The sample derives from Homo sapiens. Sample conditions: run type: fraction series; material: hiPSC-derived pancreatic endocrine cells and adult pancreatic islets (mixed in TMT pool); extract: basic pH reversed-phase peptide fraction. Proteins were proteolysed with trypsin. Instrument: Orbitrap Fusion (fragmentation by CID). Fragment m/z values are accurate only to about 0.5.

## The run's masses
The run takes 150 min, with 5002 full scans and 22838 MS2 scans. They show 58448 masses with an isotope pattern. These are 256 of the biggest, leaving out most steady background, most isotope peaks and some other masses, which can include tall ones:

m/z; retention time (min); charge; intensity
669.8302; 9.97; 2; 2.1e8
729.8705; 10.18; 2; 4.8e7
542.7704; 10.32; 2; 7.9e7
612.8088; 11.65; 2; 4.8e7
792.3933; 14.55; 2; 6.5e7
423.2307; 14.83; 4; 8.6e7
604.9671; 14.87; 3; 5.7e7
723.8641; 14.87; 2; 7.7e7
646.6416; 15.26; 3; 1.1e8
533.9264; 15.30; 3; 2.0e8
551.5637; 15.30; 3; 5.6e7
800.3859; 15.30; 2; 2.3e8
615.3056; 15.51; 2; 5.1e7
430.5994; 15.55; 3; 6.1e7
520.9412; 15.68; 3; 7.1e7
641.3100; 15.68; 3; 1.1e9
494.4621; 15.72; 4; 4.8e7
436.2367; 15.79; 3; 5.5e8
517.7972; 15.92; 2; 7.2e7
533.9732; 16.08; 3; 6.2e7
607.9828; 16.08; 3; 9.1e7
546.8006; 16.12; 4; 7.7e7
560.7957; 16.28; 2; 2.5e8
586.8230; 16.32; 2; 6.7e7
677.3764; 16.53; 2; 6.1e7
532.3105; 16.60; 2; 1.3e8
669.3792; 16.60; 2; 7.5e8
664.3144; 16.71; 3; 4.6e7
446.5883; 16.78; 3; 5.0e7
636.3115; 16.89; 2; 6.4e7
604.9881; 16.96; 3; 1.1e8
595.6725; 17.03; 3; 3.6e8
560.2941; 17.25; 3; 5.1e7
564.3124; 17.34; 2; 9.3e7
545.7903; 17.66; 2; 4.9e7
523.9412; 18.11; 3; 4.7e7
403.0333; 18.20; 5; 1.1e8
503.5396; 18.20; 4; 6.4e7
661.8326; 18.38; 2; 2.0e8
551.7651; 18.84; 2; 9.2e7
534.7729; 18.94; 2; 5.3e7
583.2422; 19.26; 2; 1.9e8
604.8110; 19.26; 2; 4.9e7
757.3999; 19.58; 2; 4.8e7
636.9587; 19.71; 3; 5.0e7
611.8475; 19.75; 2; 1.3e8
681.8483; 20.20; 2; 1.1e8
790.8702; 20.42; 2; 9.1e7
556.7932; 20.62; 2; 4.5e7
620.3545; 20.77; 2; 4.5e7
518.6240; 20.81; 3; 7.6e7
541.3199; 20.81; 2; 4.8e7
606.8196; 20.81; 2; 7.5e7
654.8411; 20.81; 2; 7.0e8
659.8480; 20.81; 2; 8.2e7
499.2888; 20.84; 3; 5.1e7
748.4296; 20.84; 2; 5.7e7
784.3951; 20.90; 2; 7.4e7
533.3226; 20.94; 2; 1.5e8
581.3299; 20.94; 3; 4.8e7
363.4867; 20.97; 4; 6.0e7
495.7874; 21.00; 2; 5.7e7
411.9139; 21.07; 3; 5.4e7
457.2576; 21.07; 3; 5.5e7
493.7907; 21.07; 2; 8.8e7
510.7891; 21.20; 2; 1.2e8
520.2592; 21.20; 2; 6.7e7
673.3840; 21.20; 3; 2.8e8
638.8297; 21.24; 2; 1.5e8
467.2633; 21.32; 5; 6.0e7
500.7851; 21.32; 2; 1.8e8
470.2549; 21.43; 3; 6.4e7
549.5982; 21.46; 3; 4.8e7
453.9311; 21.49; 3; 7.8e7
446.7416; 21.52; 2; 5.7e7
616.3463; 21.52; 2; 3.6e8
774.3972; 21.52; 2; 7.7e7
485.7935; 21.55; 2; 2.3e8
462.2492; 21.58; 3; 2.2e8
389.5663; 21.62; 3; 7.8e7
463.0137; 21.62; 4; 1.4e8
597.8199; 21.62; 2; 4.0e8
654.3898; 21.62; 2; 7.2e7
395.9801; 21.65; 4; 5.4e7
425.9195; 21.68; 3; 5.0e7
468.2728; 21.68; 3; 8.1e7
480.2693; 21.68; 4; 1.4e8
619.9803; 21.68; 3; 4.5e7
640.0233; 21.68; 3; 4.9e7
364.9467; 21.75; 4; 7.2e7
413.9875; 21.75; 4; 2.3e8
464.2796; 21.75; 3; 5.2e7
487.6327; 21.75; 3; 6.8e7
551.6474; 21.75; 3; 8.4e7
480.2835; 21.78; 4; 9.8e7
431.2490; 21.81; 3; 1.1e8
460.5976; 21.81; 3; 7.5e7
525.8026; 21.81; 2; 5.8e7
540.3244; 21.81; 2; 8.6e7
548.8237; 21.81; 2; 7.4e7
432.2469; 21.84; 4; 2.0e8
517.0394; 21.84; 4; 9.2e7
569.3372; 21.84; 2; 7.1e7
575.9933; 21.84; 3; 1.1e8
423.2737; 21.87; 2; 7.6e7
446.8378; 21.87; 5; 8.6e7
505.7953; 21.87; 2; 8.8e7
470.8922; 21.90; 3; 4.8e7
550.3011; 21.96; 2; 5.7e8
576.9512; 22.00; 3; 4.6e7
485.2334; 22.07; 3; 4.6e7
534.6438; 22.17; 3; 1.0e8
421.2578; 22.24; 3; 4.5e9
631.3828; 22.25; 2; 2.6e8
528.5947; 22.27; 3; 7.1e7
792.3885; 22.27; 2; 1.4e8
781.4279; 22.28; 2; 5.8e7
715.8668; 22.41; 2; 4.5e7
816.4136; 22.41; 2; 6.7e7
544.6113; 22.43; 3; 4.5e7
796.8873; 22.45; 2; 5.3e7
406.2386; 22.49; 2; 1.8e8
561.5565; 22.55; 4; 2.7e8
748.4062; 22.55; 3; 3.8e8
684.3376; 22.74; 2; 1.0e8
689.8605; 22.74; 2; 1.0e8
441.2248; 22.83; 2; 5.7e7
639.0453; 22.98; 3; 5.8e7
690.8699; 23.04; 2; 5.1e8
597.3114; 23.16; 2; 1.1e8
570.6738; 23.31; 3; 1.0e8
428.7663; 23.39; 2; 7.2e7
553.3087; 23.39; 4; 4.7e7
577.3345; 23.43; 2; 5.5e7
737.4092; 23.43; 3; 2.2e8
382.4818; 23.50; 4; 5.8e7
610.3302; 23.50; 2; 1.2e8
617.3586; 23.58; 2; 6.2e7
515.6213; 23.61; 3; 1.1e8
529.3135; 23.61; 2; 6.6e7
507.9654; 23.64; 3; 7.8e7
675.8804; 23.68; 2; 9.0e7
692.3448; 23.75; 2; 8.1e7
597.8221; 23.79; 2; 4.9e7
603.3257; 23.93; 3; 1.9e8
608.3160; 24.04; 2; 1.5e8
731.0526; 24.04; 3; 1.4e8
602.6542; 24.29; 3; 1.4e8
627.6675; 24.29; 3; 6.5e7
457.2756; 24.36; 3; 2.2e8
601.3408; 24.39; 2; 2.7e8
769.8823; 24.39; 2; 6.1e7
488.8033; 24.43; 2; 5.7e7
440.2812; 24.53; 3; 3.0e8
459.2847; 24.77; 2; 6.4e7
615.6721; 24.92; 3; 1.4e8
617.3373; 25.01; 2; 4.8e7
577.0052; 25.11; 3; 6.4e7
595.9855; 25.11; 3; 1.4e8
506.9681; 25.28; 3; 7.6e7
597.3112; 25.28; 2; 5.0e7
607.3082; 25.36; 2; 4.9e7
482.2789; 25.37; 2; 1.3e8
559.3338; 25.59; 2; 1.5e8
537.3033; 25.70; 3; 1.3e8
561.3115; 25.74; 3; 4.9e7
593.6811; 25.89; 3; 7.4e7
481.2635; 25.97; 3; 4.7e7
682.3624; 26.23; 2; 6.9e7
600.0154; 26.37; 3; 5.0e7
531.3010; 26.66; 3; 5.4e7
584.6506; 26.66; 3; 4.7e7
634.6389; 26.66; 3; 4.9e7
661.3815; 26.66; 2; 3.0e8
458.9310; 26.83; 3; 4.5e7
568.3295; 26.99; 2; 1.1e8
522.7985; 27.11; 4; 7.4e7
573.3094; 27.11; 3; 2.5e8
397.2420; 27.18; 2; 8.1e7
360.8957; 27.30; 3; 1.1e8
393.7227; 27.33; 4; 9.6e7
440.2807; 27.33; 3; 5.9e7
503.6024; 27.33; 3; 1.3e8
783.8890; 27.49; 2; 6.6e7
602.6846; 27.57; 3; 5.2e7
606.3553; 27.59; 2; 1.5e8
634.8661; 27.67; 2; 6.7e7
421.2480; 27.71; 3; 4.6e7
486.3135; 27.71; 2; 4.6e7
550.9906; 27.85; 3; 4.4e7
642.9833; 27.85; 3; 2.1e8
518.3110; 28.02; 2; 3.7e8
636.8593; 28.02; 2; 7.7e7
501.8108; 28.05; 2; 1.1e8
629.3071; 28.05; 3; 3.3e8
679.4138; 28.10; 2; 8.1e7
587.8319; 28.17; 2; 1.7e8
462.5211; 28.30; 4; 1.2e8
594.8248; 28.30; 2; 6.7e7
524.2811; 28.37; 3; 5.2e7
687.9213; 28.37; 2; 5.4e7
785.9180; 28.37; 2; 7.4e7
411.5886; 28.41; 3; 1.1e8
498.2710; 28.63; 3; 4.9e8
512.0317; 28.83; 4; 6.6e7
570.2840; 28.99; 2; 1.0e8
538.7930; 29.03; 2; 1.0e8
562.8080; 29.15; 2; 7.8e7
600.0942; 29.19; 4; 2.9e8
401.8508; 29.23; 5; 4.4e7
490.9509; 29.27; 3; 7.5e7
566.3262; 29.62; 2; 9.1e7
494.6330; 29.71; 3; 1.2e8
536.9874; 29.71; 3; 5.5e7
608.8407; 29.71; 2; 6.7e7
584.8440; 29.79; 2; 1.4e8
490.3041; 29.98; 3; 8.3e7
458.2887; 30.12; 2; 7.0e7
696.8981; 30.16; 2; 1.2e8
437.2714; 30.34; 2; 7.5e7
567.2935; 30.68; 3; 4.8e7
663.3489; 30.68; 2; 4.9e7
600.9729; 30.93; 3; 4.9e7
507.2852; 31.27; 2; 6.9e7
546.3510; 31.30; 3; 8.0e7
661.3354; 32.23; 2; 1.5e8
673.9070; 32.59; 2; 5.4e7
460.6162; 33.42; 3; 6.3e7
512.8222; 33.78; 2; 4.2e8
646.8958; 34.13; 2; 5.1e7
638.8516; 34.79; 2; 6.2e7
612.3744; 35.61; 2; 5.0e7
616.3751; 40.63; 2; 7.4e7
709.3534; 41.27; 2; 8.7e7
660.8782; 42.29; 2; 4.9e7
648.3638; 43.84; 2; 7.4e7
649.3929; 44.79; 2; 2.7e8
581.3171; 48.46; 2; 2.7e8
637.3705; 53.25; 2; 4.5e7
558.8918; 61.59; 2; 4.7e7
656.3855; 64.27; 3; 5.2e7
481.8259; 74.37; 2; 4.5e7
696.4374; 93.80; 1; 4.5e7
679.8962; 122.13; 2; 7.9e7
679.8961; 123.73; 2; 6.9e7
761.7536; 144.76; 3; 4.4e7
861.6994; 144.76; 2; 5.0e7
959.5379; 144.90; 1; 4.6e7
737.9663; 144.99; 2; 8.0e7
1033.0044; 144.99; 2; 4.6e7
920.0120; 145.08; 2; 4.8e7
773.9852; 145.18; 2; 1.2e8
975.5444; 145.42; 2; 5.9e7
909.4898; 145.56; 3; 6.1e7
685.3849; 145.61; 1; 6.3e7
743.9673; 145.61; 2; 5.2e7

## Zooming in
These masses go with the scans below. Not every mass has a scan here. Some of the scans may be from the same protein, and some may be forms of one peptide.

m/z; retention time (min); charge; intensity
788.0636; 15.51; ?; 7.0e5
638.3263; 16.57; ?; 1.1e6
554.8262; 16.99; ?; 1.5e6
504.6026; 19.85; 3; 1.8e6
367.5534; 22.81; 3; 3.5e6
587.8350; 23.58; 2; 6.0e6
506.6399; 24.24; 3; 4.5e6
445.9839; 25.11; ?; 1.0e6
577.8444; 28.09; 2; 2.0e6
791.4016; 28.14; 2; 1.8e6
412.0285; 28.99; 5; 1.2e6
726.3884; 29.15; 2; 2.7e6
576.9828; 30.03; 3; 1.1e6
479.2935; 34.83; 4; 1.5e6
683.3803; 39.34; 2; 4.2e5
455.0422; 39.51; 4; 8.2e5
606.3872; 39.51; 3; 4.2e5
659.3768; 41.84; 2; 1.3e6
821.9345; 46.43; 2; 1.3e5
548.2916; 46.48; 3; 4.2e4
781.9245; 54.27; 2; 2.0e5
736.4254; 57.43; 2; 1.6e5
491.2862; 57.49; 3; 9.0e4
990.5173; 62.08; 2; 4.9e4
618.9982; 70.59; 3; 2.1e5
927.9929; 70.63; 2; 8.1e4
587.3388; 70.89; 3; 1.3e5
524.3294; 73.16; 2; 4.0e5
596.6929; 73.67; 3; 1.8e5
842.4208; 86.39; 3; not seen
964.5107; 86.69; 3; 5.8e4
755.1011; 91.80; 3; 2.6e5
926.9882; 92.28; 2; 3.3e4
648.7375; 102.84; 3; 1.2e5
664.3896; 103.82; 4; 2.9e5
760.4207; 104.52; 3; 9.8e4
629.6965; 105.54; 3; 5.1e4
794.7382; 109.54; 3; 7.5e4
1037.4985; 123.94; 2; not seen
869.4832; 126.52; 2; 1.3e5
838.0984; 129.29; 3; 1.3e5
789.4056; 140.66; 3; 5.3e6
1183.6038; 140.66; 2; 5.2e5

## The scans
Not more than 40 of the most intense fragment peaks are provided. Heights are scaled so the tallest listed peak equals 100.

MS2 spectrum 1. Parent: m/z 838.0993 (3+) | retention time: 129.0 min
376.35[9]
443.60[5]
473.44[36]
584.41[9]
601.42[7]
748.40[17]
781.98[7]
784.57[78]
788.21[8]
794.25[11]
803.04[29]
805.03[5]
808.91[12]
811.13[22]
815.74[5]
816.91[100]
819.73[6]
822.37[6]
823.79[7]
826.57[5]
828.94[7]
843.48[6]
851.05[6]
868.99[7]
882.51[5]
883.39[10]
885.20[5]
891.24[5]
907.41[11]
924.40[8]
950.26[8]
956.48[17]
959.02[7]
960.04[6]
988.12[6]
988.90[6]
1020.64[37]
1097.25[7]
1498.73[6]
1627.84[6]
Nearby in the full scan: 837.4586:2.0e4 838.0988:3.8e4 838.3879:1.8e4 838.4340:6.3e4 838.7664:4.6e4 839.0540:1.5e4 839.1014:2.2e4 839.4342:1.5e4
Leading candidate: [TMT6plex]-SM[Oxidation]GGTLDLYSIDEHFQPK[TMT6plex]
Probability correct: 0.90
From: Prolyl 3-hydroxylase OGFOD1 (OGFOD1, Q8N543)
Identified fragments: 376.35: y1 +K[TMT6plex]; 473.44: y2 +P; 601.42: y3 +Q; 748.40: y4 +F; 443.60: y5²⁺ +H; 907.41: b7; 1498.73: b12; 1627.84: b13 +E; 883.39: b14²⁺ +H; 956.48: b15²⁺ +F; 584.41: y3-NH3; 959.02: y14-H2O²⁺; 1020.64: b8 or b16²⁺

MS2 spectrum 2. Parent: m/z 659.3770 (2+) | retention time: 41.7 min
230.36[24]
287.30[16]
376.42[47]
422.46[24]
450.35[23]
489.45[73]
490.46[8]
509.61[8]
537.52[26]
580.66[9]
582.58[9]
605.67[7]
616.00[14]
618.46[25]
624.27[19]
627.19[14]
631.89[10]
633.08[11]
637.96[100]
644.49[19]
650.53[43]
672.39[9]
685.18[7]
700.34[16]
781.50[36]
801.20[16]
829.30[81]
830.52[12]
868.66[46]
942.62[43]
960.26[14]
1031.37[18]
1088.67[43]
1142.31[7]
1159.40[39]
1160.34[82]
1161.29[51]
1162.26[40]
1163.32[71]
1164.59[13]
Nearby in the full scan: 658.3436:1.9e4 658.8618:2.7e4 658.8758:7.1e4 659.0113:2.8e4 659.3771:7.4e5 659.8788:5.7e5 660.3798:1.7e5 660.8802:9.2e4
Leading candidate: [TMT6plex]-GYSYELK[TMT6plex]
Probability correct: 0.99
From: Guanine nucleotide exchange factor VAV2 (VAV2, P52735)
Identified fragments: 376.42: y1 +K[TMT6plex]; 489.45: y2 +L; 618.46: y3 +E; 781.50: y4 +Y; 868.66: y5 +S; 287.30: b1 +[TMT6plex]-G; 450.35: b2 +Y; 537.52: b3 +S; 700.34: b4 +Y; 829.30: b5 +E; 942.62: b6 +L; 422.46: a2; 509.61: a3; 672.39: a4; 650.53: parent-H2O²⁺; 490.46: y2 M+1

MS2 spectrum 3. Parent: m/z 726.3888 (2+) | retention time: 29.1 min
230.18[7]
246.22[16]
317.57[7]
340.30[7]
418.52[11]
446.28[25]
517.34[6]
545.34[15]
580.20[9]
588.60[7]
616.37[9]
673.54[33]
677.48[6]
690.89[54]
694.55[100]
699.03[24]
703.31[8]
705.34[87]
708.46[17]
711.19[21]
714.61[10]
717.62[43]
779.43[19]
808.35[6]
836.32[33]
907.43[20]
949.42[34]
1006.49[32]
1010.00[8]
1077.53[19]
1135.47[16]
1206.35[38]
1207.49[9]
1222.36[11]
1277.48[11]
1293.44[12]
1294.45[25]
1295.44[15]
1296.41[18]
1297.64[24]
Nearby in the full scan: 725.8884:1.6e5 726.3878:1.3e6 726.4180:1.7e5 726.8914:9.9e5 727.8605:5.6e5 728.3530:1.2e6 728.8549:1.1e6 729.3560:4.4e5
Leading candidate: [TMT6plex]-SEVQYIQEAR
Probability correct: 0.99
From: Tuftelin (TUFT1, Q9NNX1)
Identified fragments: 246.22: y2 +AR; 616.37: y5 +IQE; 779.43: y6 +Y; 907.43: y7 +Q; 1006.49: y8 +V; 1135.47: y9 +E; 446.28: b2 +[TMT6plex]-SE; 545.34: b3 +V; 673.54: b4 +Q; 836.32: b5 +Y; 949.42: b6 +I; 1077.53: b7 +Q; 1206.35: b8 +E; 1277.48: b9 +A; 517.34: a3; 808.35: a5; 717.62: parent-H2O²⁺; 1207.49: b8 M+1

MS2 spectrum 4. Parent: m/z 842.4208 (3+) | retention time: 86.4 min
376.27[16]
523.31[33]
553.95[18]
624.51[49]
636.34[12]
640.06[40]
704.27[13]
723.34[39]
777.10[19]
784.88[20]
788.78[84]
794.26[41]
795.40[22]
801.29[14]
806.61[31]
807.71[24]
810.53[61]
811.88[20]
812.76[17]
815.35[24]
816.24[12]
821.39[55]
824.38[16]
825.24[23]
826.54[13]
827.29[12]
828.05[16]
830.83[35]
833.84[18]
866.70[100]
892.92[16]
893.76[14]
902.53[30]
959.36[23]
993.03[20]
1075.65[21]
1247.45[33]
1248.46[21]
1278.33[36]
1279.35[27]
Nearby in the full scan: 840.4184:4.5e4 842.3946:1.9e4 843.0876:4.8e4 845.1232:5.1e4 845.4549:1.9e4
Leading candidate: [TMT6plex]-EAC[Carbamidomethyl]GGPSAM[Oxidation]ATPENLASLM[Oxidation]K[TMT6plex]
Probability correct: 0.90
From: Chromobox protein homolog 2 (CBX2, Q14781)
Identified fragments: 376.27: y1 +K[TMT6plex]; 523.31: y2 +M[Oxidation]; 636.34: y3 +L; 723.34: y4 +S; 794.26: y5 +A; 1247.45: y9; 624.51: y9²⁺; 704.27: b5; 801.29: b6 +P; 959.36: b8 +SA; 1278.33: b11 +M[Oxidation]AT; 640.06: b11²⁺; 866.70: b15²⁺; 1075.65: b19²⁺; 892.92: b16-H2O²⁺; 993.03: b18-H2O²⁺; 795.40: y5 M+1; 1248.46: y9 M+1; 1279.35: b11 M+1

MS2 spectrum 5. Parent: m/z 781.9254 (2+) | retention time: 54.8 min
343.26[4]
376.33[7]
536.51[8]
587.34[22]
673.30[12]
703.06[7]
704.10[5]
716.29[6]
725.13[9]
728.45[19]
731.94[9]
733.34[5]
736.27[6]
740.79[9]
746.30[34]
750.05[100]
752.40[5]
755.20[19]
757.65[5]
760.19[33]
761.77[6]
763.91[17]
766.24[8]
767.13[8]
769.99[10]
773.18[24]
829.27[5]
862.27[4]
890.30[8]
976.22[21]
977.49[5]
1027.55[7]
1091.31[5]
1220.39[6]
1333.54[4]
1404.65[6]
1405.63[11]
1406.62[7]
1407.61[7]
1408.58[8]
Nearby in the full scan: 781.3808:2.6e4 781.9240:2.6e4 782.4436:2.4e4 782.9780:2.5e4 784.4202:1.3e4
Leading candidate: [TMT6plex]-IEDFGVHC[Carbamidomethyl]K[TMT6plex]
Probability correct: 0.99
From: COP9 signalosome complex subunit 5 (COPS5, Q92905)
Identified fragments: 376.33: y1 +K[TMT6plex]; 536.51: y2 +C[Carbamidomethyl]; 673.30: y3 +H; 829.27: y5 +GV; 343.26: b1 +[TMT6plex]-I; 587.34: b3 +ED; 890.30: b6 +FGV; 1027.55: b7 +H; 716.29: b4-H2O; 773.18: parent-H2O²⁺

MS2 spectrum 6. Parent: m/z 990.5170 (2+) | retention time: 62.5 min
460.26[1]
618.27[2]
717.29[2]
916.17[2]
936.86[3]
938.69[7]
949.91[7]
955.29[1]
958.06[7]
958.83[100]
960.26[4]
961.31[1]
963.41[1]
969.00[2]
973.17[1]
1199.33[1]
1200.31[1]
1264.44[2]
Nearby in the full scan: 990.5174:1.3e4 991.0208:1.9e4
Leading candidate: [TMT6plex]-TESAVSQM[Oxidation]QSVIELGR
Probability correct: 0.60
Competing matches: other [0.40]
From: Isoleucine--tRNA ligase, cytoplasmic (IARS1, P41252), if the peptide is right
Identified fragments: 460.26: b2 +[TMT6plex]-TE; 618.27: b4 +SA

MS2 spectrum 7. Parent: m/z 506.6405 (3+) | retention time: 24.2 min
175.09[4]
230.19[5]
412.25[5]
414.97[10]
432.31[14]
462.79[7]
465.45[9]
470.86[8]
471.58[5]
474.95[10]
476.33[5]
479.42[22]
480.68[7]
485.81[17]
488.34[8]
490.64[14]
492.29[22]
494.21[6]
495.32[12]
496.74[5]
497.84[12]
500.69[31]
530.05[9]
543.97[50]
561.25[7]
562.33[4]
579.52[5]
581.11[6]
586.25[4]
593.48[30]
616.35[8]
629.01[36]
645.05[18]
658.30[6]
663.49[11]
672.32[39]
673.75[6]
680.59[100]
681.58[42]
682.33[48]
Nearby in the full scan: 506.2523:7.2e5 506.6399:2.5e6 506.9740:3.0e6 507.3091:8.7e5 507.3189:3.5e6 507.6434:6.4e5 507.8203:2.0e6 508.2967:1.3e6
Leading candidate: [TMT6plex]-GALK[TMT6plex]EEVASR
Probability correct: 0.99
From: Cingulin (CGN, Q9P2M7)
Identified fragments: 175.09: y1 +R; 432.31: y4 +VAS; 561.25: y5 +E; 581.11: y8²⁺ +LK[TMT6plex]E; 616.35: y9²⁺ +A; 414.97: b4²⁺; 479.42: b5²⁺ +E; 543.97: b6²⁺ +E; 593.48: b7²⁺ +V; 629.01: b8²⁺ +A; 672.32: b9²⁺ +S; 663.49: b9-H2O²⁺; 500.69: parent-H2O³⁺

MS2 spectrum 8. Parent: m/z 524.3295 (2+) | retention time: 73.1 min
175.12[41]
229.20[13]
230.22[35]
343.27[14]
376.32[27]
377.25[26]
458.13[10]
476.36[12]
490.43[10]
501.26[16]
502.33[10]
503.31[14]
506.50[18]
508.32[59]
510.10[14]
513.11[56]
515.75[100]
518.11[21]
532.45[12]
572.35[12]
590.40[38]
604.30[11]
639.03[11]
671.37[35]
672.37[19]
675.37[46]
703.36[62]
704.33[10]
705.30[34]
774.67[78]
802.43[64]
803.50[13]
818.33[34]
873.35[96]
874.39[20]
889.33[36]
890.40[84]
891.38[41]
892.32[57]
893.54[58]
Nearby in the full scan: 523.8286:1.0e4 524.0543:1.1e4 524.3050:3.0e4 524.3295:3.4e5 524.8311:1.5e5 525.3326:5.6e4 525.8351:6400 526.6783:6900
Leading candidate: [TMT6plex]-FVNLVAR
Probability correct: 0.99
From: Sorting nexin-8 (SNX8, Q9Y5X2)
Identified fragments: 175.12: y1 +R; 671.37: y6; 377.25: b1 +[TMT6plex]-F; 476.36: b2 +V; 590.40: b3 +N; 703.36: b4 +L; 802.43: b5 +V; 873.35: b6 +A; 458.13: y4 or b2-H2O; 572.35: y5 or b3-H2O; 672.37: y6 M+1; 704.33: b4 M+1; 803.50: b5 M+1; 874.39: b6 M+1

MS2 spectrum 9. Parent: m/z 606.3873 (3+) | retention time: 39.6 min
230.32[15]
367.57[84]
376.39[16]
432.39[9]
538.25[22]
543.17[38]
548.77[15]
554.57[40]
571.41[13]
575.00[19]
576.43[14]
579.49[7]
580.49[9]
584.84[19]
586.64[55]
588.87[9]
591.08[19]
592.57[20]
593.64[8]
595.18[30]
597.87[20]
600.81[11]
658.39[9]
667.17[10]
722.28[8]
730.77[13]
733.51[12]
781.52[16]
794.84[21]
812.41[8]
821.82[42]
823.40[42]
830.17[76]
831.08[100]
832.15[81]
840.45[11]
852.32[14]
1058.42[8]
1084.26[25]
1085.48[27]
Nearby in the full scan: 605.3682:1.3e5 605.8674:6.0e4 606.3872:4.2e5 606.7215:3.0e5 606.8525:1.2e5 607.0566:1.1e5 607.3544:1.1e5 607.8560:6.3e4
Leading candidate: [TMT6plex]-VREELIDK[TMT6plex]K[TMT6plex]
Probability correct: 0.95
From: Isoleucine--tRNA ligase, cytoplasmic (IARS1, P41252)
Identified fragments: 376.39: y1 +K[TMT6plex]; 733.51: y2 +K[TMT6plex]; 367.57: y2²⁺; 538.25: y5²⁺ +LID; 667.17: y7²⁺ +EE; 543.17: b7²⁺

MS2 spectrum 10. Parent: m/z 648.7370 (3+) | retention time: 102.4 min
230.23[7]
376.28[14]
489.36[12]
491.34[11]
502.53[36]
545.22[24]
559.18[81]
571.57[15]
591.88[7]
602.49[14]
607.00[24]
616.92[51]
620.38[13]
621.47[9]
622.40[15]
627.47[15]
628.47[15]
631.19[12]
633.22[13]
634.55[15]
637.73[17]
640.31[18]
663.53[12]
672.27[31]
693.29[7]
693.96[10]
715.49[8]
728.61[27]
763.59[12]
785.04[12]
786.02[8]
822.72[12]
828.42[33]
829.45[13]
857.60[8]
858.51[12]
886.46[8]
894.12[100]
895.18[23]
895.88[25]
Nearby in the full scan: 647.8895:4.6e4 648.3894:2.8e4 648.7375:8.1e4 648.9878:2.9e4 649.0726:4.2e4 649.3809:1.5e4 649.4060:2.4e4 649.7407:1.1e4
Leading candidate: [TMT6plex]-AEESK[TMT6plex]LPEILK[TMT6plex]
Probability correct: 0.99
From: Prolyl 3-hydroxylase OGFOD1 (OGFOD1, Q8N543)
Identified fragments: 376.28: y1 +K[TMT6plex]; 489.36: y2 +L; 602.49: y3 +I; 828.42: y5 +PE; 693.96: y8²⁺ +SK[TMT6plex]L; 822.72: y10²⁺ +EE; 502.53: b5²⁺; 672.27: b8²⁺ +LPE; 728.61: b9²⁺ +I; 785.04: b10²⁺ +L; 559.18: b3 or b6²⁺; 829.45: y5 M+1

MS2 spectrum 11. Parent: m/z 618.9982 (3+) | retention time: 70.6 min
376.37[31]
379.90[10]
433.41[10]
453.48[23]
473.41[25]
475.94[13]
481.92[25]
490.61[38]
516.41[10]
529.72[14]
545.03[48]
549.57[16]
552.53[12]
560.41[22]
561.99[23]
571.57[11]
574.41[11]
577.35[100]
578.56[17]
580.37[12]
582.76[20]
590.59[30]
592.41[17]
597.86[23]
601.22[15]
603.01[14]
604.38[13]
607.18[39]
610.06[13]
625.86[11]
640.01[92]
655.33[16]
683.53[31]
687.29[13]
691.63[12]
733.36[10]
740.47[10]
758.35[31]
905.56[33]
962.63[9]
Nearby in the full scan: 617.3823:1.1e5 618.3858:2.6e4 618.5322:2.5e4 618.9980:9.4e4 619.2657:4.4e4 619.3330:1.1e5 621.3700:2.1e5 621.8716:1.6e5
Leading candidate: [TMT6plex]-DTQLAFGC[Carbamidomethyl]GVSNK[TMT6plex]
Probability correct: 0.99
From: Transmembrane protein 104 (TMEM104, Q8NE00)
Identified fragments: 376.37: y1 +K[TMT6plex]; 490.61: y2 +N; 577.35: y3 +S; 733.36: y5 +GV; 475.94: y7²⁺ +GC[Carbamidomethyl]; 549.57: y8²⁺ +F; 574.41: b3 +[TMT6plex]-DTQ; 687.29: b4 +L; 758.35: b5 +A; 905.56: b6 +F; 453.48: b6²⁺; 962.63: b7 +G; 481.92: b7²⁺; 561.99: b8²⁺ +C[Carbamidomethyl]; 590.59: b9²⁺ +G; 640.01: b10²⁺ +V; 683.53: b11²⁺ +S; 560.41: y3-NH3; 740.47: b12²⁺ or b5-H2O

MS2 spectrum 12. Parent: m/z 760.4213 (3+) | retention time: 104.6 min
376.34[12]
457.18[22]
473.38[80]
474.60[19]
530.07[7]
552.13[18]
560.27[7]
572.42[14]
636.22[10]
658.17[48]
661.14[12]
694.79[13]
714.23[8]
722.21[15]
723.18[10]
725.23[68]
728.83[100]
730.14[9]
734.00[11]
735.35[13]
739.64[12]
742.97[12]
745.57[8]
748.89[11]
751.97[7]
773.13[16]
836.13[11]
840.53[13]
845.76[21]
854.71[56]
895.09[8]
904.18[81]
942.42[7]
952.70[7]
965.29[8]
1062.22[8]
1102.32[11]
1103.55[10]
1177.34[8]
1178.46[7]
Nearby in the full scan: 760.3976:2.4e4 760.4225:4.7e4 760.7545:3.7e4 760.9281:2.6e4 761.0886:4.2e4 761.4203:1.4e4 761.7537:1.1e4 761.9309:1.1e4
Leading candidate: no confident match

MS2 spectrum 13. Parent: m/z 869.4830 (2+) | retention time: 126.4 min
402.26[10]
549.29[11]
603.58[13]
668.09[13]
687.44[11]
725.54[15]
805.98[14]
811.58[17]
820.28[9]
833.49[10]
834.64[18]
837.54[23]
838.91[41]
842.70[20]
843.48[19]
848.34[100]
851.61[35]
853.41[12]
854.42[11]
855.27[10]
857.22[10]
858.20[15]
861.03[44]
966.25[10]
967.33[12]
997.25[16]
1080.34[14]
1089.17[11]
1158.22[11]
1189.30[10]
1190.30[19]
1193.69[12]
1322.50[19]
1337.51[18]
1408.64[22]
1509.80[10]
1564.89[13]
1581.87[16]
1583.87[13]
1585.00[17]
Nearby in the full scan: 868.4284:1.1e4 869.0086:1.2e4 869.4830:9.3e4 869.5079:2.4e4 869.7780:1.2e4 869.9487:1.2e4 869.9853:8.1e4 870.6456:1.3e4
Leading candidate: [TMT6plex]-TAFTSTQLLELER
Probability correct: 0.90
From: GS homeobox 1 (GSX1, Q9H4S2) (or a close relative)
Identified fragments: 402.26: b2 +[TMT6plex]-TA; 549.29: b3 +F

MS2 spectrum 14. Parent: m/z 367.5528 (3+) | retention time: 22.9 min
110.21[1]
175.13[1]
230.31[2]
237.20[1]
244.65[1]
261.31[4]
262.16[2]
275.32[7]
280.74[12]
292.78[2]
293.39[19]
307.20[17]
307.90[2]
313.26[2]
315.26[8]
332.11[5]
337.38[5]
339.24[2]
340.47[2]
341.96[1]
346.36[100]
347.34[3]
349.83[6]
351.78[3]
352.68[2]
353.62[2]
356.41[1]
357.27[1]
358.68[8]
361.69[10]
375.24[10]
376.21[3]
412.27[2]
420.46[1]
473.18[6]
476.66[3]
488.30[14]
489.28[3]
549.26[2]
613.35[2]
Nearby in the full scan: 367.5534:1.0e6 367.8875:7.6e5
Leading candidate: [TMT6plex]-M[Oxidation]VHLLSR
Probability correct: 0.99
From: Negative elongation factor C/D (NELFCD, Q8IXH7)
Identified fragments: 375.24: y3 +LSR; 488.30: y4 +L; 313.26: y5²⁺ +H; 613.35: b3 +[TMT6plex]-M[Oxidation]VH; 307.20: b3²⁺; 361.69: parent-H2O³⁺; 376.21: y3 M+1; 489.28: y4 M+1

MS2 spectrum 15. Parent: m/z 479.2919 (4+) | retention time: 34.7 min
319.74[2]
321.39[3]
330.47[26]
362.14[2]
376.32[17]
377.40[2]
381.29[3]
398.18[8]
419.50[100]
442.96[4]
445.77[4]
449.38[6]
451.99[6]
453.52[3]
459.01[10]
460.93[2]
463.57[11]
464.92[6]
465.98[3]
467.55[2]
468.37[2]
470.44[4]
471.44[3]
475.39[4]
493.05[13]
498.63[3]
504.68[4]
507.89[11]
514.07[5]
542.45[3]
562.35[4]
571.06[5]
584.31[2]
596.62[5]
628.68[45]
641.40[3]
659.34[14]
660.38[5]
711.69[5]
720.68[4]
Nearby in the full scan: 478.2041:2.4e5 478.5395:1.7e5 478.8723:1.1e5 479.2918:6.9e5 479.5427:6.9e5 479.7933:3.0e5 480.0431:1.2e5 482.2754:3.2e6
Leading candidate: [TMT6plex]-K[TMT6plex]M[Oxidation]LHVGDPSVK[TMT6plex]
Probability correct: 0.99
From: Plakophilin-2 (PKP2, Q99959)
Identified fragments: 376.32: y1 +K[TMT6plex]; 475.39: y2 +V; 562.35: y3 +S; 659.34: y4 +P; 330.47: y4²⁺; 493.05: b4²⁺; 628.68: b7²⁺ +VGD; 419.50: b7³⁺; 377.40: y1 M+1; 660.38: y4 M+1

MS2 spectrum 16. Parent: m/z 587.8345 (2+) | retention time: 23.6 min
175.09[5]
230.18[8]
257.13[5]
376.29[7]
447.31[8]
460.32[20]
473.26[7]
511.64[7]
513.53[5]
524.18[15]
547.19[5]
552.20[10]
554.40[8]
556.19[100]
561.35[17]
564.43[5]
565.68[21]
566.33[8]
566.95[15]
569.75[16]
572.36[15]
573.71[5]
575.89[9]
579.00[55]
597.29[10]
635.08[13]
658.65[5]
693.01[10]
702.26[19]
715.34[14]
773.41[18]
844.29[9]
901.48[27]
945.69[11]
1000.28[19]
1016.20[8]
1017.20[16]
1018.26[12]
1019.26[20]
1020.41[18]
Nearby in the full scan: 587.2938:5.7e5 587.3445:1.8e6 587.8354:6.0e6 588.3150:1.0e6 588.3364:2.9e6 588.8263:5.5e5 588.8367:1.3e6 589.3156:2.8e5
Leading candidate: [TMT6plex]-TEELAQVR
Probability correct: 0.99
From: KN motif and ankyrin repeat domain-containing protein 4 (KANK4, Q5T7N3)
Identified fragments: 175.09: y1 +R; 473.26: y4 +AQV; 715.34: y6 +EL; 844.29: y7 +E; 460.32: b2 +[TMT6plex]-TE; 702.26: b4 +EL; 773.41: b5 +A; 901.48: b6 +Q; 1000.28: b7 +V; 257.13: y2-NH3; 561.35: a3; 579.00: parent-H2O²⁺

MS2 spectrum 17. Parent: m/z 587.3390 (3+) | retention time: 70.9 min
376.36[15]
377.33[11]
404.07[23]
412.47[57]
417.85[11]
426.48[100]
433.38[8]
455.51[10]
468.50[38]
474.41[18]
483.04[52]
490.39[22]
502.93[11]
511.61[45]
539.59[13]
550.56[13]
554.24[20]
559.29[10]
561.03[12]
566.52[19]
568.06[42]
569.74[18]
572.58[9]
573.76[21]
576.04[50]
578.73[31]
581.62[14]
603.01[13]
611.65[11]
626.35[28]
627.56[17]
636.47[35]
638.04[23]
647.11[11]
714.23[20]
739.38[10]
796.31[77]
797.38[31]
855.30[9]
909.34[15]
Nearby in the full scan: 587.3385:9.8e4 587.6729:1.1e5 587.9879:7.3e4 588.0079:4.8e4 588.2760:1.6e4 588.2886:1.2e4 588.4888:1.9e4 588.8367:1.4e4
Leading candidate: [TMT6plex]-ELQNHLGLSAPVPR
Probability correct: 0.99
From: Chromodomain-helicase-DNA-binding protein 9 (CHD9, Q3L8U1)
Identified fragments: 626.35: y6; 739.38: y7 +L; 796.31: y8 +G; 909.34: y9 +L; 455.51: y9²⁺; 714.23: b4; 426.48: b5²⁺ +H; 483.04: b6²⁺ +L; 511.61: b7²⁺ +G; 568.06: b8²⁺ +L; 611.65: b9²⁺ +S; 647.11: b10²⁺ +A; 797.38: y8 M+1

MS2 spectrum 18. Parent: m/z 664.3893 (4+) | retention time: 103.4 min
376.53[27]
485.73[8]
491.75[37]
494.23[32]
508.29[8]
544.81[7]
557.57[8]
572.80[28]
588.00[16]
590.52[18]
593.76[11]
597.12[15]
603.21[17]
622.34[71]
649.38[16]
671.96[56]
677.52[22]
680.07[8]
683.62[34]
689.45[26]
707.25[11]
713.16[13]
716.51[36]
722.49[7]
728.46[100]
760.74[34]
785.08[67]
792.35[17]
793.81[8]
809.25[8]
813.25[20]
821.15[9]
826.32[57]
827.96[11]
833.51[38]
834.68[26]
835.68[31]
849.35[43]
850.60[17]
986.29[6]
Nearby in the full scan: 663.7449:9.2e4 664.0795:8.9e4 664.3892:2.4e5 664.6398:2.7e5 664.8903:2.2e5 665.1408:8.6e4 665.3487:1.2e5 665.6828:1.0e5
Leading candidate: [TMT6plex]-GLQK[TMT6plex]EEVVLLTHGDSVDK[TMT6plex]
Probability correct: 0.99
From: GMP synthase [glutamine-hydrolyzing] (GMPS, P49915)
Identified fragments: 376.53: y1 +K[TMT6plex]; 590.52: y3 +VD; 677.52: y4 +S; 792.35: y5 +D; 849.35: y6 +G; 707.25: y11²⁺; 821.15: y13²⁺ +EV; 508.29: b5²⁺; 572.80: b6²⁺ +E; 689.45: b15³⁺; 722.49: b16³⁺ +V; 760.74: b17³⁺ +D; 826.32: b11-H2O²⁺

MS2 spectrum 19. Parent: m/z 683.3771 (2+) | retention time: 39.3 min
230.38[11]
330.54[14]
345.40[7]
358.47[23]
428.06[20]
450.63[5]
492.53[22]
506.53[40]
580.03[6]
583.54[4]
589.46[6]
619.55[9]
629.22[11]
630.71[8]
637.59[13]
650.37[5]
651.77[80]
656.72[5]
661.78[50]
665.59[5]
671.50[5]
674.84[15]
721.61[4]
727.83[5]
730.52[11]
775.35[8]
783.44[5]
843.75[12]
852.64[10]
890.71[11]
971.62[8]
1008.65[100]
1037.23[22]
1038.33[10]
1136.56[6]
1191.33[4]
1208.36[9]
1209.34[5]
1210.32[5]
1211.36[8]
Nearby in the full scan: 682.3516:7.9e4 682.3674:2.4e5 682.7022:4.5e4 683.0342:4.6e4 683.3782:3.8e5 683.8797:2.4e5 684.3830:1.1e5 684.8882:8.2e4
Leading candidate: [TMT6plex]-QPQFIQGYR
Probability correct: 0.99
From: Roundabout homolog 2 (ROBO2, Q9HCK4)
Identified fragments: 783.44: y6; 1008.65: y8 +PQ; 358.47: b1 +[TMT6plex]-Q; 583.54: b3 +PQ; 730.52: b4 +F; 843.75: b5 +I; 971.62: b6 +Q

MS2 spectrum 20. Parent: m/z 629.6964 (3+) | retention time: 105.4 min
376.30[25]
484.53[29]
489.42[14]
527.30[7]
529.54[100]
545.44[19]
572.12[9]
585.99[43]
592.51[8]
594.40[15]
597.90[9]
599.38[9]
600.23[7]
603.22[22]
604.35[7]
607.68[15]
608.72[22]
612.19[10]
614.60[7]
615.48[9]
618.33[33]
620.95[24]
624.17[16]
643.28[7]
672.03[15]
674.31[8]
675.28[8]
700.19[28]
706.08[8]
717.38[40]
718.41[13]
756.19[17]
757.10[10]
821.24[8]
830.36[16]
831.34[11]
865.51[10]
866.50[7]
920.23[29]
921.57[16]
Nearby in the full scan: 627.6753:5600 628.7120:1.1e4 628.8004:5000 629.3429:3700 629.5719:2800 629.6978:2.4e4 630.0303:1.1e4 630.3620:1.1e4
Leading candidate: [TMT6plex]-VTN[Deamidated]EFVHINNLK[TMT6plex]
Probability correct: 0.98
From: Serine/threonine-protein phosphatase 6 catalytic subunit (PPP6C, O00743)
Identified fragments: 376.30: y1 +K[TMT6plex]; 489.42: y2 +L; 603.22: y3 +N; 717.38: y4 +N; 830.36: y5 +I; 484.53: y6²⁺ +H; 607.68: y8²⁺ +FV; 672.03: y9²⁺ +E; 545.44: b3 +[TMT6plex]-VTN[Deamidated]; 674.31: b4 +E; 821.24: b5 +F; 529.54: b7²⁺ +VH; 585.99: b8²⁺ +I; 643.28: b9²⁺ +N; 527.30: b3-H2O; 604.35: y3 M+1; 718.41: y4 M+1; 831.34: y5 M+1

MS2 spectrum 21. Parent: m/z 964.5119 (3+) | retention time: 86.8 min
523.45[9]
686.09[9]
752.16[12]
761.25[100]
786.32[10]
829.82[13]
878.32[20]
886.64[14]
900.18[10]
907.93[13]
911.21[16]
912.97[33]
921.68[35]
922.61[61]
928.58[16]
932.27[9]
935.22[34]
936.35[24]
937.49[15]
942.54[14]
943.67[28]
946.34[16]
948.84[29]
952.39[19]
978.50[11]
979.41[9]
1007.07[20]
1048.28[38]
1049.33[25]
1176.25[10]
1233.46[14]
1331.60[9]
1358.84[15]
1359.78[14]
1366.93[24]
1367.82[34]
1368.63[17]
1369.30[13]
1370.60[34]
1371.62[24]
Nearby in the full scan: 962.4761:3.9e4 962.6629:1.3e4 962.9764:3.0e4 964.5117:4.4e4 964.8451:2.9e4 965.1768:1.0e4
Leading candidate: [TMT6plex]-ASFNHFDK[TMT6plex]DHGGALGPEEFK[TMT6plex] with an M+1 precursor
Probability correct: 0.99
From: Alpha-actinin-4 (ACTN4, O43707)
Identified fragments: 878.32: y5; 935.22: y6 +G; 1233.46: y10; 1370.60: y11 +H; 686.09: y11²⁺; 786.32: b5; 761.25: b9²⁺; 829.82: b10²⁺ +H; 886.64: b12²⁺ +GG; 978.50: b14²⁺ +AL; 1007.07: b15²⁺ +G; 912.97: b13-H2O²⁺ or y13-H2O²⁺; 921.68: y13²⁺ or b13²⁺; 1048.28: y7 or b7; 1176.25: y9 or b18-NH3²⁺; 936.35: y6 M+1; 1371.62: y11 M+1

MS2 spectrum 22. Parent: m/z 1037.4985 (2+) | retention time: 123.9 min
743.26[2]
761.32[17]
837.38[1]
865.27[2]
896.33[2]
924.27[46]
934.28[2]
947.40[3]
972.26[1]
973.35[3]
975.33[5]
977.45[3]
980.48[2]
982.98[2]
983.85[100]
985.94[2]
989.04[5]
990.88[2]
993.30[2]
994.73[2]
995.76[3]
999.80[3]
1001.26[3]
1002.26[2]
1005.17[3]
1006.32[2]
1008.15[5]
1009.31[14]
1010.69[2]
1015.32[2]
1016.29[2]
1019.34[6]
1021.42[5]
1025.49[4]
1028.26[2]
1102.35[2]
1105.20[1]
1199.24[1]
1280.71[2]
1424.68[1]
Leading candidate: [TMT6plex]-AVYSTNC[Carbamidomethyl]P[Oxidation]VWEEAFR
Probability correct: 0.35
Competing matches: other [0.65]
From: Extended synaptotagmin-1 (ESYT1, Q9BSJ8), if the peptide is right
Identified fragments: 1025.49: b7

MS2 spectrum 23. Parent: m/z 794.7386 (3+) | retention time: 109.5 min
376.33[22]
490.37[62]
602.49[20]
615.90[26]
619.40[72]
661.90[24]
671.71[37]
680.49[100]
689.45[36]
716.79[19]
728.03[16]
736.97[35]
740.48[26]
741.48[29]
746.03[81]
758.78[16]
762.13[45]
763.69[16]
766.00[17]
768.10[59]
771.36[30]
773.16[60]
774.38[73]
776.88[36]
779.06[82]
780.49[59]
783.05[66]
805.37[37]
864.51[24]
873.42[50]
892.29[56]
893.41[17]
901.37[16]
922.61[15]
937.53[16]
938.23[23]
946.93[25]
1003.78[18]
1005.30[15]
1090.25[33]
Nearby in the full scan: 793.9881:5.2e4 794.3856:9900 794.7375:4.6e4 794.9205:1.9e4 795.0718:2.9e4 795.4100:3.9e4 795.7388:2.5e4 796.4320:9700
Leading candidate: [TMT6plex]-W[Oxidation]NTDNTLGTEISWENK[TMT6plex]
Probability correct: 0.70
Competing matches: other [0.30]
From: Non-selective voltage-gated ion channel VDAC3 (VDAC3, Q9Y277), if the peptide is right
Identified fragments: 376.33: y1 +K[TMT6plex]; 490.37: y2 +N; 619.40: y3 +E; 805.37: y4 +W; 892.29: y5 +S; 1005.30: y6 +I; 762.13: b4; 1090.25: b7 +NTL; 689.45: b10²⁺ +GTE; 746.03: b11²⁺ +I; 946.93: b14²⁺ +SWE; 1003.78: b15²⁺ +N; 615.90: b9-H2O²⁺; 680.49: b10-H2O²⁺; 736.97: b11-H2O²⁺; 780.49: b12-H2O²⁺; 873.42: b13-H2O²⁺; 893.41: y5 M+1

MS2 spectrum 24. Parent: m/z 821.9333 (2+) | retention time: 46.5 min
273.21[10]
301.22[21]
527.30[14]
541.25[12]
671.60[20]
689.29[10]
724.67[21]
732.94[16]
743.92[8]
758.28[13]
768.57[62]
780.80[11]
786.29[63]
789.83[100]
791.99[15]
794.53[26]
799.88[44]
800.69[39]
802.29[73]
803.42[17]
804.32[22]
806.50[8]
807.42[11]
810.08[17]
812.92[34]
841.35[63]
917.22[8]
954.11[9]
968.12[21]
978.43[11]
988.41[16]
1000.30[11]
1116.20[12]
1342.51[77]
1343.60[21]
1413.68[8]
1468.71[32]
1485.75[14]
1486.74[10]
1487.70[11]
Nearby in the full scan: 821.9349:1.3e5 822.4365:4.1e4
Leading candidate: [TMT6plex]-APEQADLTGGALDR
Probability correct: 0.99
From: Inactive rhomboid protein 1 (RHBDF1, Q96CC6)
Identified fragments: 689.29: y7; 802.29: y8 +L; 917.22: y9 +D; 988.41: y10 +A; 1342.51: y13 +PEQ; 301.22: b1 +[TMT6plex]-A; 527.30: b3 +PE; 841.35: b6 +QAD; 1468.71: b13; 273.21: a1; 812.92: parent-H2O²⁺; 803.42: y8 M+1; 1343.60: y13 M+1

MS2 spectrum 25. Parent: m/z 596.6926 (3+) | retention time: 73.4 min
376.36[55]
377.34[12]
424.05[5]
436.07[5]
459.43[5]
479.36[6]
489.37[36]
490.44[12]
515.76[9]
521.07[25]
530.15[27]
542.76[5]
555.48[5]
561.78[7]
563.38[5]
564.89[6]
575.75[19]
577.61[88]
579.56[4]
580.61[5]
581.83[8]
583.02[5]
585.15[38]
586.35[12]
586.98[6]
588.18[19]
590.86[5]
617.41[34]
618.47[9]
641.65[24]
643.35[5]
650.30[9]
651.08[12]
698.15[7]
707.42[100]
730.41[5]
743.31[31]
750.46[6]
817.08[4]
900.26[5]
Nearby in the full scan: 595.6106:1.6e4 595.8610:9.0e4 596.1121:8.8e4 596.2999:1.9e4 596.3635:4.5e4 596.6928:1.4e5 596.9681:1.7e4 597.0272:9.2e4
Leading candidate: [TMT6plex]-ATIQEQGTLQIK[TMT6plex]
Probability correct: 0.99
From: Roundabout homolog 2 (ROBO2, Q9HCK4)
Identified fragments: 376.36: y1 +K[TMT6plex]; 489.37: y2 +I; 617.41: y3 +Q; 730.41: y4 +L; 643.35: b4; 479.36: b7²⁺ +EQG; 530.15: b8²⁺ +T; 650.30: b10²⁺ +LQ; 521.07: b8-H2O²⁺; 577.61: b9-H2O²⁺; 641.65: b10-H2O²⁺; 377.34: y1 M+1; 490.44: y2 M+1; 618.47: y3 M+1

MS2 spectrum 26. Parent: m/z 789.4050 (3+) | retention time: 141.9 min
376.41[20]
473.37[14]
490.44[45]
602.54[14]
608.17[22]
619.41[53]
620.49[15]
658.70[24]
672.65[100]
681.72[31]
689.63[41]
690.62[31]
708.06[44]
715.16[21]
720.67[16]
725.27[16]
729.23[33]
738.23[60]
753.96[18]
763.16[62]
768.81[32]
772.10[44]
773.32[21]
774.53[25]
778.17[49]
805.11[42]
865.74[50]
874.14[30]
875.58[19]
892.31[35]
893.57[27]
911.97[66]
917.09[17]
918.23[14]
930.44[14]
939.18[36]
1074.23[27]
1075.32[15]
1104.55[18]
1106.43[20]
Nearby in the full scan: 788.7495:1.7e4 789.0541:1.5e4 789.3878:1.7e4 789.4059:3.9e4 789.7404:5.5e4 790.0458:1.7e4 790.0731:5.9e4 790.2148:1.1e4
Leading candidate: [TMT6plex]-WNTDNTLGTEISWENK[TMT6plex]
Probability correct: 0.90
From: Non-selective voltage-gated ion channel VDAC3 (VDAC3, Q9Y277)
Identified fragments: 490.44: y2 +NK[TMT6plex]; 619.41: y3 +E; 805.11: y4 +W; 892.31: y5 +S; 753.96: y11²⁺; 1074.23: b7; 681.72: b10²⁺ +GTE; 738.23: b11²⁺ +I; 874.14: b13²⁺ +SW; 939.18: b14²⁺ +E; 620.49: y3 M+1; 1075.32: b7 M+1

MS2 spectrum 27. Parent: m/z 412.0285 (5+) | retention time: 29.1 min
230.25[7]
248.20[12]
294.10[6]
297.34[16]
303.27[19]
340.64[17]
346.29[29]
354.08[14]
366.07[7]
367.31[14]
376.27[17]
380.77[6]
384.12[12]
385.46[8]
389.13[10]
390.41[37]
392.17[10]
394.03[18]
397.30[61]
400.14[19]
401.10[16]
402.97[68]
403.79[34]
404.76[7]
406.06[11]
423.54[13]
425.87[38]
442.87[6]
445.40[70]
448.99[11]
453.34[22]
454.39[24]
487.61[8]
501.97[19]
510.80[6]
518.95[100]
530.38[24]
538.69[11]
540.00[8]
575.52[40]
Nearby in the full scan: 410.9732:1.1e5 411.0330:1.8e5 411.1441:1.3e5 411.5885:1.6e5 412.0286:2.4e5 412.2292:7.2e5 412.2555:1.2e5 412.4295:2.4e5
Leading candidate: [TMT6plex]-HPDQVTLWAHHEK[TMT6plex]
Probability correct: 0.99
From: Phospholipase D2 (PLD2, O14939)
Identified fragments: 376.27: y1 +K[TMT6plex]; 390.41: y4²⁺ +HHE; 425.87: y5²⁺ +A; 518.95: y6²⁺ +W; 575.52: y7²⁺ +L; 367.31: b1 +[TMT6plex]-H; 454.39: b6²⁺; 510.80: b7²⁺ +L; 445.40: b6-H2O²⁺

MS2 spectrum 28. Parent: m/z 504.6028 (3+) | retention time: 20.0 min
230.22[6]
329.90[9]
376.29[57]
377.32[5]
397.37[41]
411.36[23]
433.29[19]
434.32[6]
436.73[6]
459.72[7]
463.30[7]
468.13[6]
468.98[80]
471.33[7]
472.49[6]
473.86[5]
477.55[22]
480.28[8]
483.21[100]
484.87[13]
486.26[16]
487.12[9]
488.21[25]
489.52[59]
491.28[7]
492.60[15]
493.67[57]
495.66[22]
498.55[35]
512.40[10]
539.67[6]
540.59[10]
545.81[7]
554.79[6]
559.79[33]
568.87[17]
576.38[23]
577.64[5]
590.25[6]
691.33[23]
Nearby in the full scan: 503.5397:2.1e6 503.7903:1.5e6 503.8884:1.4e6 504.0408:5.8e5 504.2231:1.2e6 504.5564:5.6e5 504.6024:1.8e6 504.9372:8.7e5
Leading candidate: [TMT6plex]-HSM[Oxidation]GYDSLK[TMT6plex]
Probability correct: 0.99
From: Neuroserpin (SERPINI1, Q99574)
Identified fragments: 376.29: y1 +K[TMT6plex]; 489.52: y2 +L; 576.38: y3 +S; 691.33: y4 +D; 329.90: b4²⁺; 411.36: b5²⁺ +Y; 468.98: b6²⁺ +D; 512.40: b7²⁺ +S; 568.87: b8²⁺ +L; 471.33: y2-H2O; 459.72: b6-H2O²⁺; 559.79: b8-H2O²⁺; 498.55: parent-H2O³⁺; 377.32: y1 M+1

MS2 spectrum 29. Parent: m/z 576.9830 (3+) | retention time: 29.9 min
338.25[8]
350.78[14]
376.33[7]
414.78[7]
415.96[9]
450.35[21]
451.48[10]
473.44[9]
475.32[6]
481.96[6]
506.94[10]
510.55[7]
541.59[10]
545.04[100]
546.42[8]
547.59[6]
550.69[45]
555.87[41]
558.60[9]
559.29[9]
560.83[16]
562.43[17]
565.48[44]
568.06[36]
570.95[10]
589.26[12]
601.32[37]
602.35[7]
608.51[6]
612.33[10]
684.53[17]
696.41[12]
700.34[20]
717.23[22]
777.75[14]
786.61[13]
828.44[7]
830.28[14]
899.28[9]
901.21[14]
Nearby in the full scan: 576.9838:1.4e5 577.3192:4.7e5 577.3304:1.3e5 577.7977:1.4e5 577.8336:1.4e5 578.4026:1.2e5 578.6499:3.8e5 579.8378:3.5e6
Leading candidate: [TMT6plex]-VSGQVQALQNHYR
Probability correct: 0.99
From: DNA-directed RNA polymerase, mitochondrial (POLRMT, O00411)
Identified fragments: 338.25: y2 +YR; 475.32: y3 +H; 589.26: y4 +N; 717.23: y5 +Q; 830.28: y6 +L; 901.21: y7 +A; 601.32: b4; 700.34: b5 +V; 828.44: b6 +Q; 414.78: b6²⁺; 899.28: b7 +A; 450.35: b7²⁺; 506.94: b8²⁺ +L; 696.41: b11²⁺ +QNH; 777.75: b12²⁺ +Y; 415.96: y6²⁺ or b2; 602.35: b4 M+1

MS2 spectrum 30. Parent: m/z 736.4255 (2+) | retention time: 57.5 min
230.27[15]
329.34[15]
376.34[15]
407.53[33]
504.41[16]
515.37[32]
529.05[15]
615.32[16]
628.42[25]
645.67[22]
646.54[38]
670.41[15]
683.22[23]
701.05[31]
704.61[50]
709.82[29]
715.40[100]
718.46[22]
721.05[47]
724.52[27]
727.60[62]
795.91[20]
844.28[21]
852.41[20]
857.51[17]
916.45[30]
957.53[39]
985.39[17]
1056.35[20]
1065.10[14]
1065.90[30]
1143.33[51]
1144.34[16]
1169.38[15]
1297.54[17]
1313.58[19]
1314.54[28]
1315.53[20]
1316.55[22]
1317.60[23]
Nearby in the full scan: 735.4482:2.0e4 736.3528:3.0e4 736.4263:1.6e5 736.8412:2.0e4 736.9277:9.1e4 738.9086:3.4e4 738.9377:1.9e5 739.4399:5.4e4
Leading candidate: [TMT6plex]-VGELTQQALQR
Probability correct: 0.99
From: Partitioning defective 3 homolog B (PARD3B, Q8TEW8)
Identified fragments: 615.32: y5; 844.28: y7 +TQ; 957.53: y8 +L; 1143.33: y10 +GE; 329.34: b1 +[TMT6plex]-V; 515.37: b3 +GE; 628.42: b4 +L; 857.51: b6 +TQ; 985.39: b7 +Q; 1056.35: b8 +A; 1169.38: b9 +L; 1297.54: b10 +Q; 727.60: parent-H2O²⁺; 1144.34: y10 M+1

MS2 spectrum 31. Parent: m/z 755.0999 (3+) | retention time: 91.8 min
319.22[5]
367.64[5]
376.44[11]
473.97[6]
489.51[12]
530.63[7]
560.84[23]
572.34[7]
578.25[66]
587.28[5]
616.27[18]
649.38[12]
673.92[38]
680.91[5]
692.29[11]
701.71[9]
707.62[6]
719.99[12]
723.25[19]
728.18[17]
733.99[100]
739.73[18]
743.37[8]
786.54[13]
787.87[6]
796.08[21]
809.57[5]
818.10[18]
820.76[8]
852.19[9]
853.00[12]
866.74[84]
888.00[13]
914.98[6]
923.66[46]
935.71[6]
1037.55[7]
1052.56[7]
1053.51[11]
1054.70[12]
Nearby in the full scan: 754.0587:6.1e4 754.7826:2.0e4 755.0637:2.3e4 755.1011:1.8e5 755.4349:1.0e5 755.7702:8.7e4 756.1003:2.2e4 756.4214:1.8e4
Leading candidate: [Acetyl]-M[Oxidation]EVNPPK[TMT6plex]QEHLLALK[TMT6plex]
Probability correct: 0.99
From: Trafficking protein particle complex subunit 13 (TRAPPC13, A5PLN9)
Identified fragments: 376.44: y1 +K[TMT6plex]; 489.51: y2 +L; 673.92: y4 +LA; 786.54: y5 +L; 818.10: y10²⁺; 866.74: y11²⁺ +P; 578.25: y11³⁺; 616.27: y12³⁺ +N; 649.38: y13³⁺ +V; 692.29: y14³⁺ +E; 319.22: b2 +[Acetyl]-M[Oxidation]E; 739.73: b10²⁺; 796.08: b11²⁺ +L; 888.00: b13²⁺ +LA; 935.71: b14-H2O²⁺; 923.66: y6 or y12²⁺

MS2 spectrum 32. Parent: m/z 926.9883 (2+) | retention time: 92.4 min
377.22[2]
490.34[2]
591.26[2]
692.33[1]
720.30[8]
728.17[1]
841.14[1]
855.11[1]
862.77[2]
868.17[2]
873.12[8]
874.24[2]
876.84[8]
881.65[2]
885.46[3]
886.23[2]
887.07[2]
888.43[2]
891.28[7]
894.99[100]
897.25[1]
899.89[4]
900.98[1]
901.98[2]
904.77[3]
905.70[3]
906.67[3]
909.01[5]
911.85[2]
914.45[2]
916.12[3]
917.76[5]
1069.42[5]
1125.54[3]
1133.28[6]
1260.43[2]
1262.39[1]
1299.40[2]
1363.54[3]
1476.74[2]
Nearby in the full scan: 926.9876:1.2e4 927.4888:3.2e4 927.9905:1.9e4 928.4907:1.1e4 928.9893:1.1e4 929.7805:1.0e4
Leading candidate: [TMT6plex]-FITEPVSGAEM[Oxidation]GTLR
Probability correct: 0.90
From: Cingulin (CGN, Q9P2M7)
Identified fragments: 1133.28: y11; 1363.54: y13 +TE; 377.22: b1 +[TMT6plex]-F; 490.34: b2 +I; 720.30: b4 +TE; 1260.43: b10

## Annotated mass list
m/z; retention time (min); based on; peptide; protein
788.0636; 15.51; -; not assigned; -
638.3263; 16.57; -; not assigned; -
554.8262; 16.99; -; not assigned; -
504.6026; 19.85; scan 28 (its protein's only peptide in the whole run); [TMT6plex]-HSM[Oxidation]GYDSLK[TMT6plex]; SERPINI1 (rests on one peptide)
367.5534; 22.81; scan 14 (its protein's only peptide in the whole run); [TMT6plex]-M[Oxidation]VHLLSR; NELFCD (rests on one peptide)
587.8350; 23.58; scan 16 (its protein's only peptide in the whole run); [TMT6plex]-TEELAQVR; KANK4 (rests on one peptide)
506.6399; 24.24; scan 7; [TMT6plex]-GALK[TMT6plex]EEVASR; CGN
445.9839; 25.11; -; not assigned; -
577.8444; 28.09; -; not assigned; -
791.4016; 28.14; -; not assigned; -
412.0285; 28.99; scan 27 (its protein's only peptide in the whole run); [TMT6plex]-HPDQVTLWAHHEK[TMT6plex]; PLD2 (rests on one peptide)
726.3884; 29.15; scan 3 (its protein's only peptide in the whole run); [TMT6plex]-SEVQYIQEAR; TUFT1 (rests on one peptide)
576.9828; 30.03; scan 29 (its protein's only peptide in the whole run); [TMT6plex]-VSGQVQALQNHYR; POLRMT (rests on one peptide)
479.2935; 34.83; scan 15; [TMT6plex]-K[TMT6plex]M[Oxidation]LHVGDPSVK[TMT6plex]; PKP2
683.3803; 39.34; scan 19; [TMT6plex]-QPQFIQGYR; ROBO2
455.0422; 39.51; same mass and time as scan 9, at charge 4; [TMT6plex]-VREELIDK[TMT6plex]K[TMT6plex]; IARS1
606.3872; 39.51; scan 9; [TMT6plex]-VREELIDK[TMT6plex]K[TMT6plex]; IARS1
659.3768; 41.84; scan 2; [TMT6plex]-GYSYELK[TMT6plex]; VAV2
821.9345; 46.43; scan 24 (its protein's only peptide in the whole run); [TMT6plex]-APEQADLTGGALDR; RHBDF1 (rests on one peptide)
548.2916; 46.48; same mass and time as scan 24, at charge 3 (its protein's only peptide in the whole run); [TMT6plex]-APEQADLTGGALDR; RHBDF1 (rests on one peptide)
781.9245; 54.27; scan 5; [TMT6plex]-IEDFGVHC[Carbamidomethyl]K[TMT6plex]; COPS5
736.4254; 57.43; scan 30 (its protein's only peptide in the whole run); [TMT6plex]-VGELTQQALQR; PARD3B (rests on one peptide)
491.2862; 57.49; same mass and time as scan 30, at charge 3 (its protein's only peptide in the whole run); [TMT6plex]-VGELTQQALQR; PARD3B (rests on one peptide)
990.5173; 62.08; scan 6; [TMT6plex]-TESAVSQM[Oxidation]QSVIELGR (uncertain); IARS1, if the peptide is right
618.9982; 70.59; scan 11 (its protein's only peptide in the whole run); [TMT6plex]-DTQLAFGC[Carbamidomethyl]GVSNK[TMT6plex]; TMEM104 (rests on one peptide)
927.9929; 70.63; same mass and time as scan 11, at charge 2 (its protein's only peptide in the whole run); [TMT6plex]-DTQLAFGC[Carbamidomethyl]GVSNK[TMT6plex]; TMEM104 (rests on one peptide)
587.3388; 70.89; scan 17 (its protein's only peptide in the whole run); [TMT6plex]-ELQNHLGLSAPVPR; CHD9 (rests on one peptide)
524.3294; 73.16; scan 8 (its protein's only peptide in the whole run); [TMT6plex]-FVNLVAR; SNX8 (rests on one peptide)
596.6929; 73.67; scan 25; [TMT6plex]-ATIQEQGTLQIK[TMT6plex]; ROBO2
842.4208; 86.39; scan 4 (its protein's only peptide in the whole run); [TMT6plex]-EAC[Carbamidomethyl]GGPSAM[Oxidation]ATPENLASLM[Oxidation]K[TMT6plex]; CBX2 (rests on one peptide)
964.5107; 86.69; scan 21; [TMT6plex]-ASFNHFDK[TMT6plex]DHGGALGPEEFK[TMT6plex] with an M+1 precursor; ACTN4
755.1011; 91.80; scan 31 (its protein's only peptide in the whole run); [Acetyl]-M[Oxidation]EVNPPK[TMT6plex]QEHLLALK[TMT6plex]; TRAPPC13 (rests on one peptide)
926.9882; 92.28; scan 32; [TMT6plex]-FITEPVSGAEM[Oxidation]GTLR; CGN
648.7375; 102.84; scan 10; [TMT6plex]-AEESK[TMT6plex]LPEILK[TMT6plex]; OGFOD1
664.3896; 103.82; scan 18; [TMT6plex]-GLQK[TMT6plex]EEVVLLTHGDSVDK[TMT6plex]; GMPS
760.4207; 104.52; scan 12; not assigned; -
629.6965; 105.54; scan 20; [TMT6plex]-VTN[Deamidated]EFVHINNLK[TMT6plex]; PPP6C
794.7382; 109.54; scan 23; [TMT6plex]-W[Oxidation]NTDNTLGTEISWENK[TMT6plex] (uncertain); VDAC3, if the peptide is right
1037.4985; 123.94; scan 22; [TMT6plex]-AVYSTNC[Carbamidomethyl]P[Oxidation]VWEEAFR (only a guess); ESYT1, if the peptide is right
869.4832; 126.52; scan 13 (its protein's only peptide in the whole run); [TMT6plex]-TAFTSTQLLELER; GSX1 (or a close relative) (rests on one peptide)
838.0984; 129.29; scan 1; [TMT6plex]-SM[Oxidation]GGTLDLYSIDEHFQPK[TMT6plex]; OGFOD1
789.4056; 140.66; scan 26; [TMT6plex]-WNTDNTLGTEISWENK[TMT6plex]; VDAC3
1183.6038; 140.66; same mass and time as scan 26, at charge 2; [TMT6plex]-WNTDNTLGTEISWENK[TMT6plex]; VDAC3

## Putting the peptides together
- Scans 1 and 10: 2 peptides of Prolyl 3-hydroxylase OGFOD1 (OGFOD1, Q8N543). These scans cover residues 177-194 and 332-342 of its 542 residues.
- Scans 7 and 32: 2 peptides of Cingulin (CGN, Q9P2M7). These scans cover residues 22-36 and 502-511 of its 1203 residues.
- Scans 19 and 25: 2 peptides of Roundabout homolog 2 (ROBO2, Q9HCK4). These scans cover residues 465-476 and 661-669 of its 1378 residues.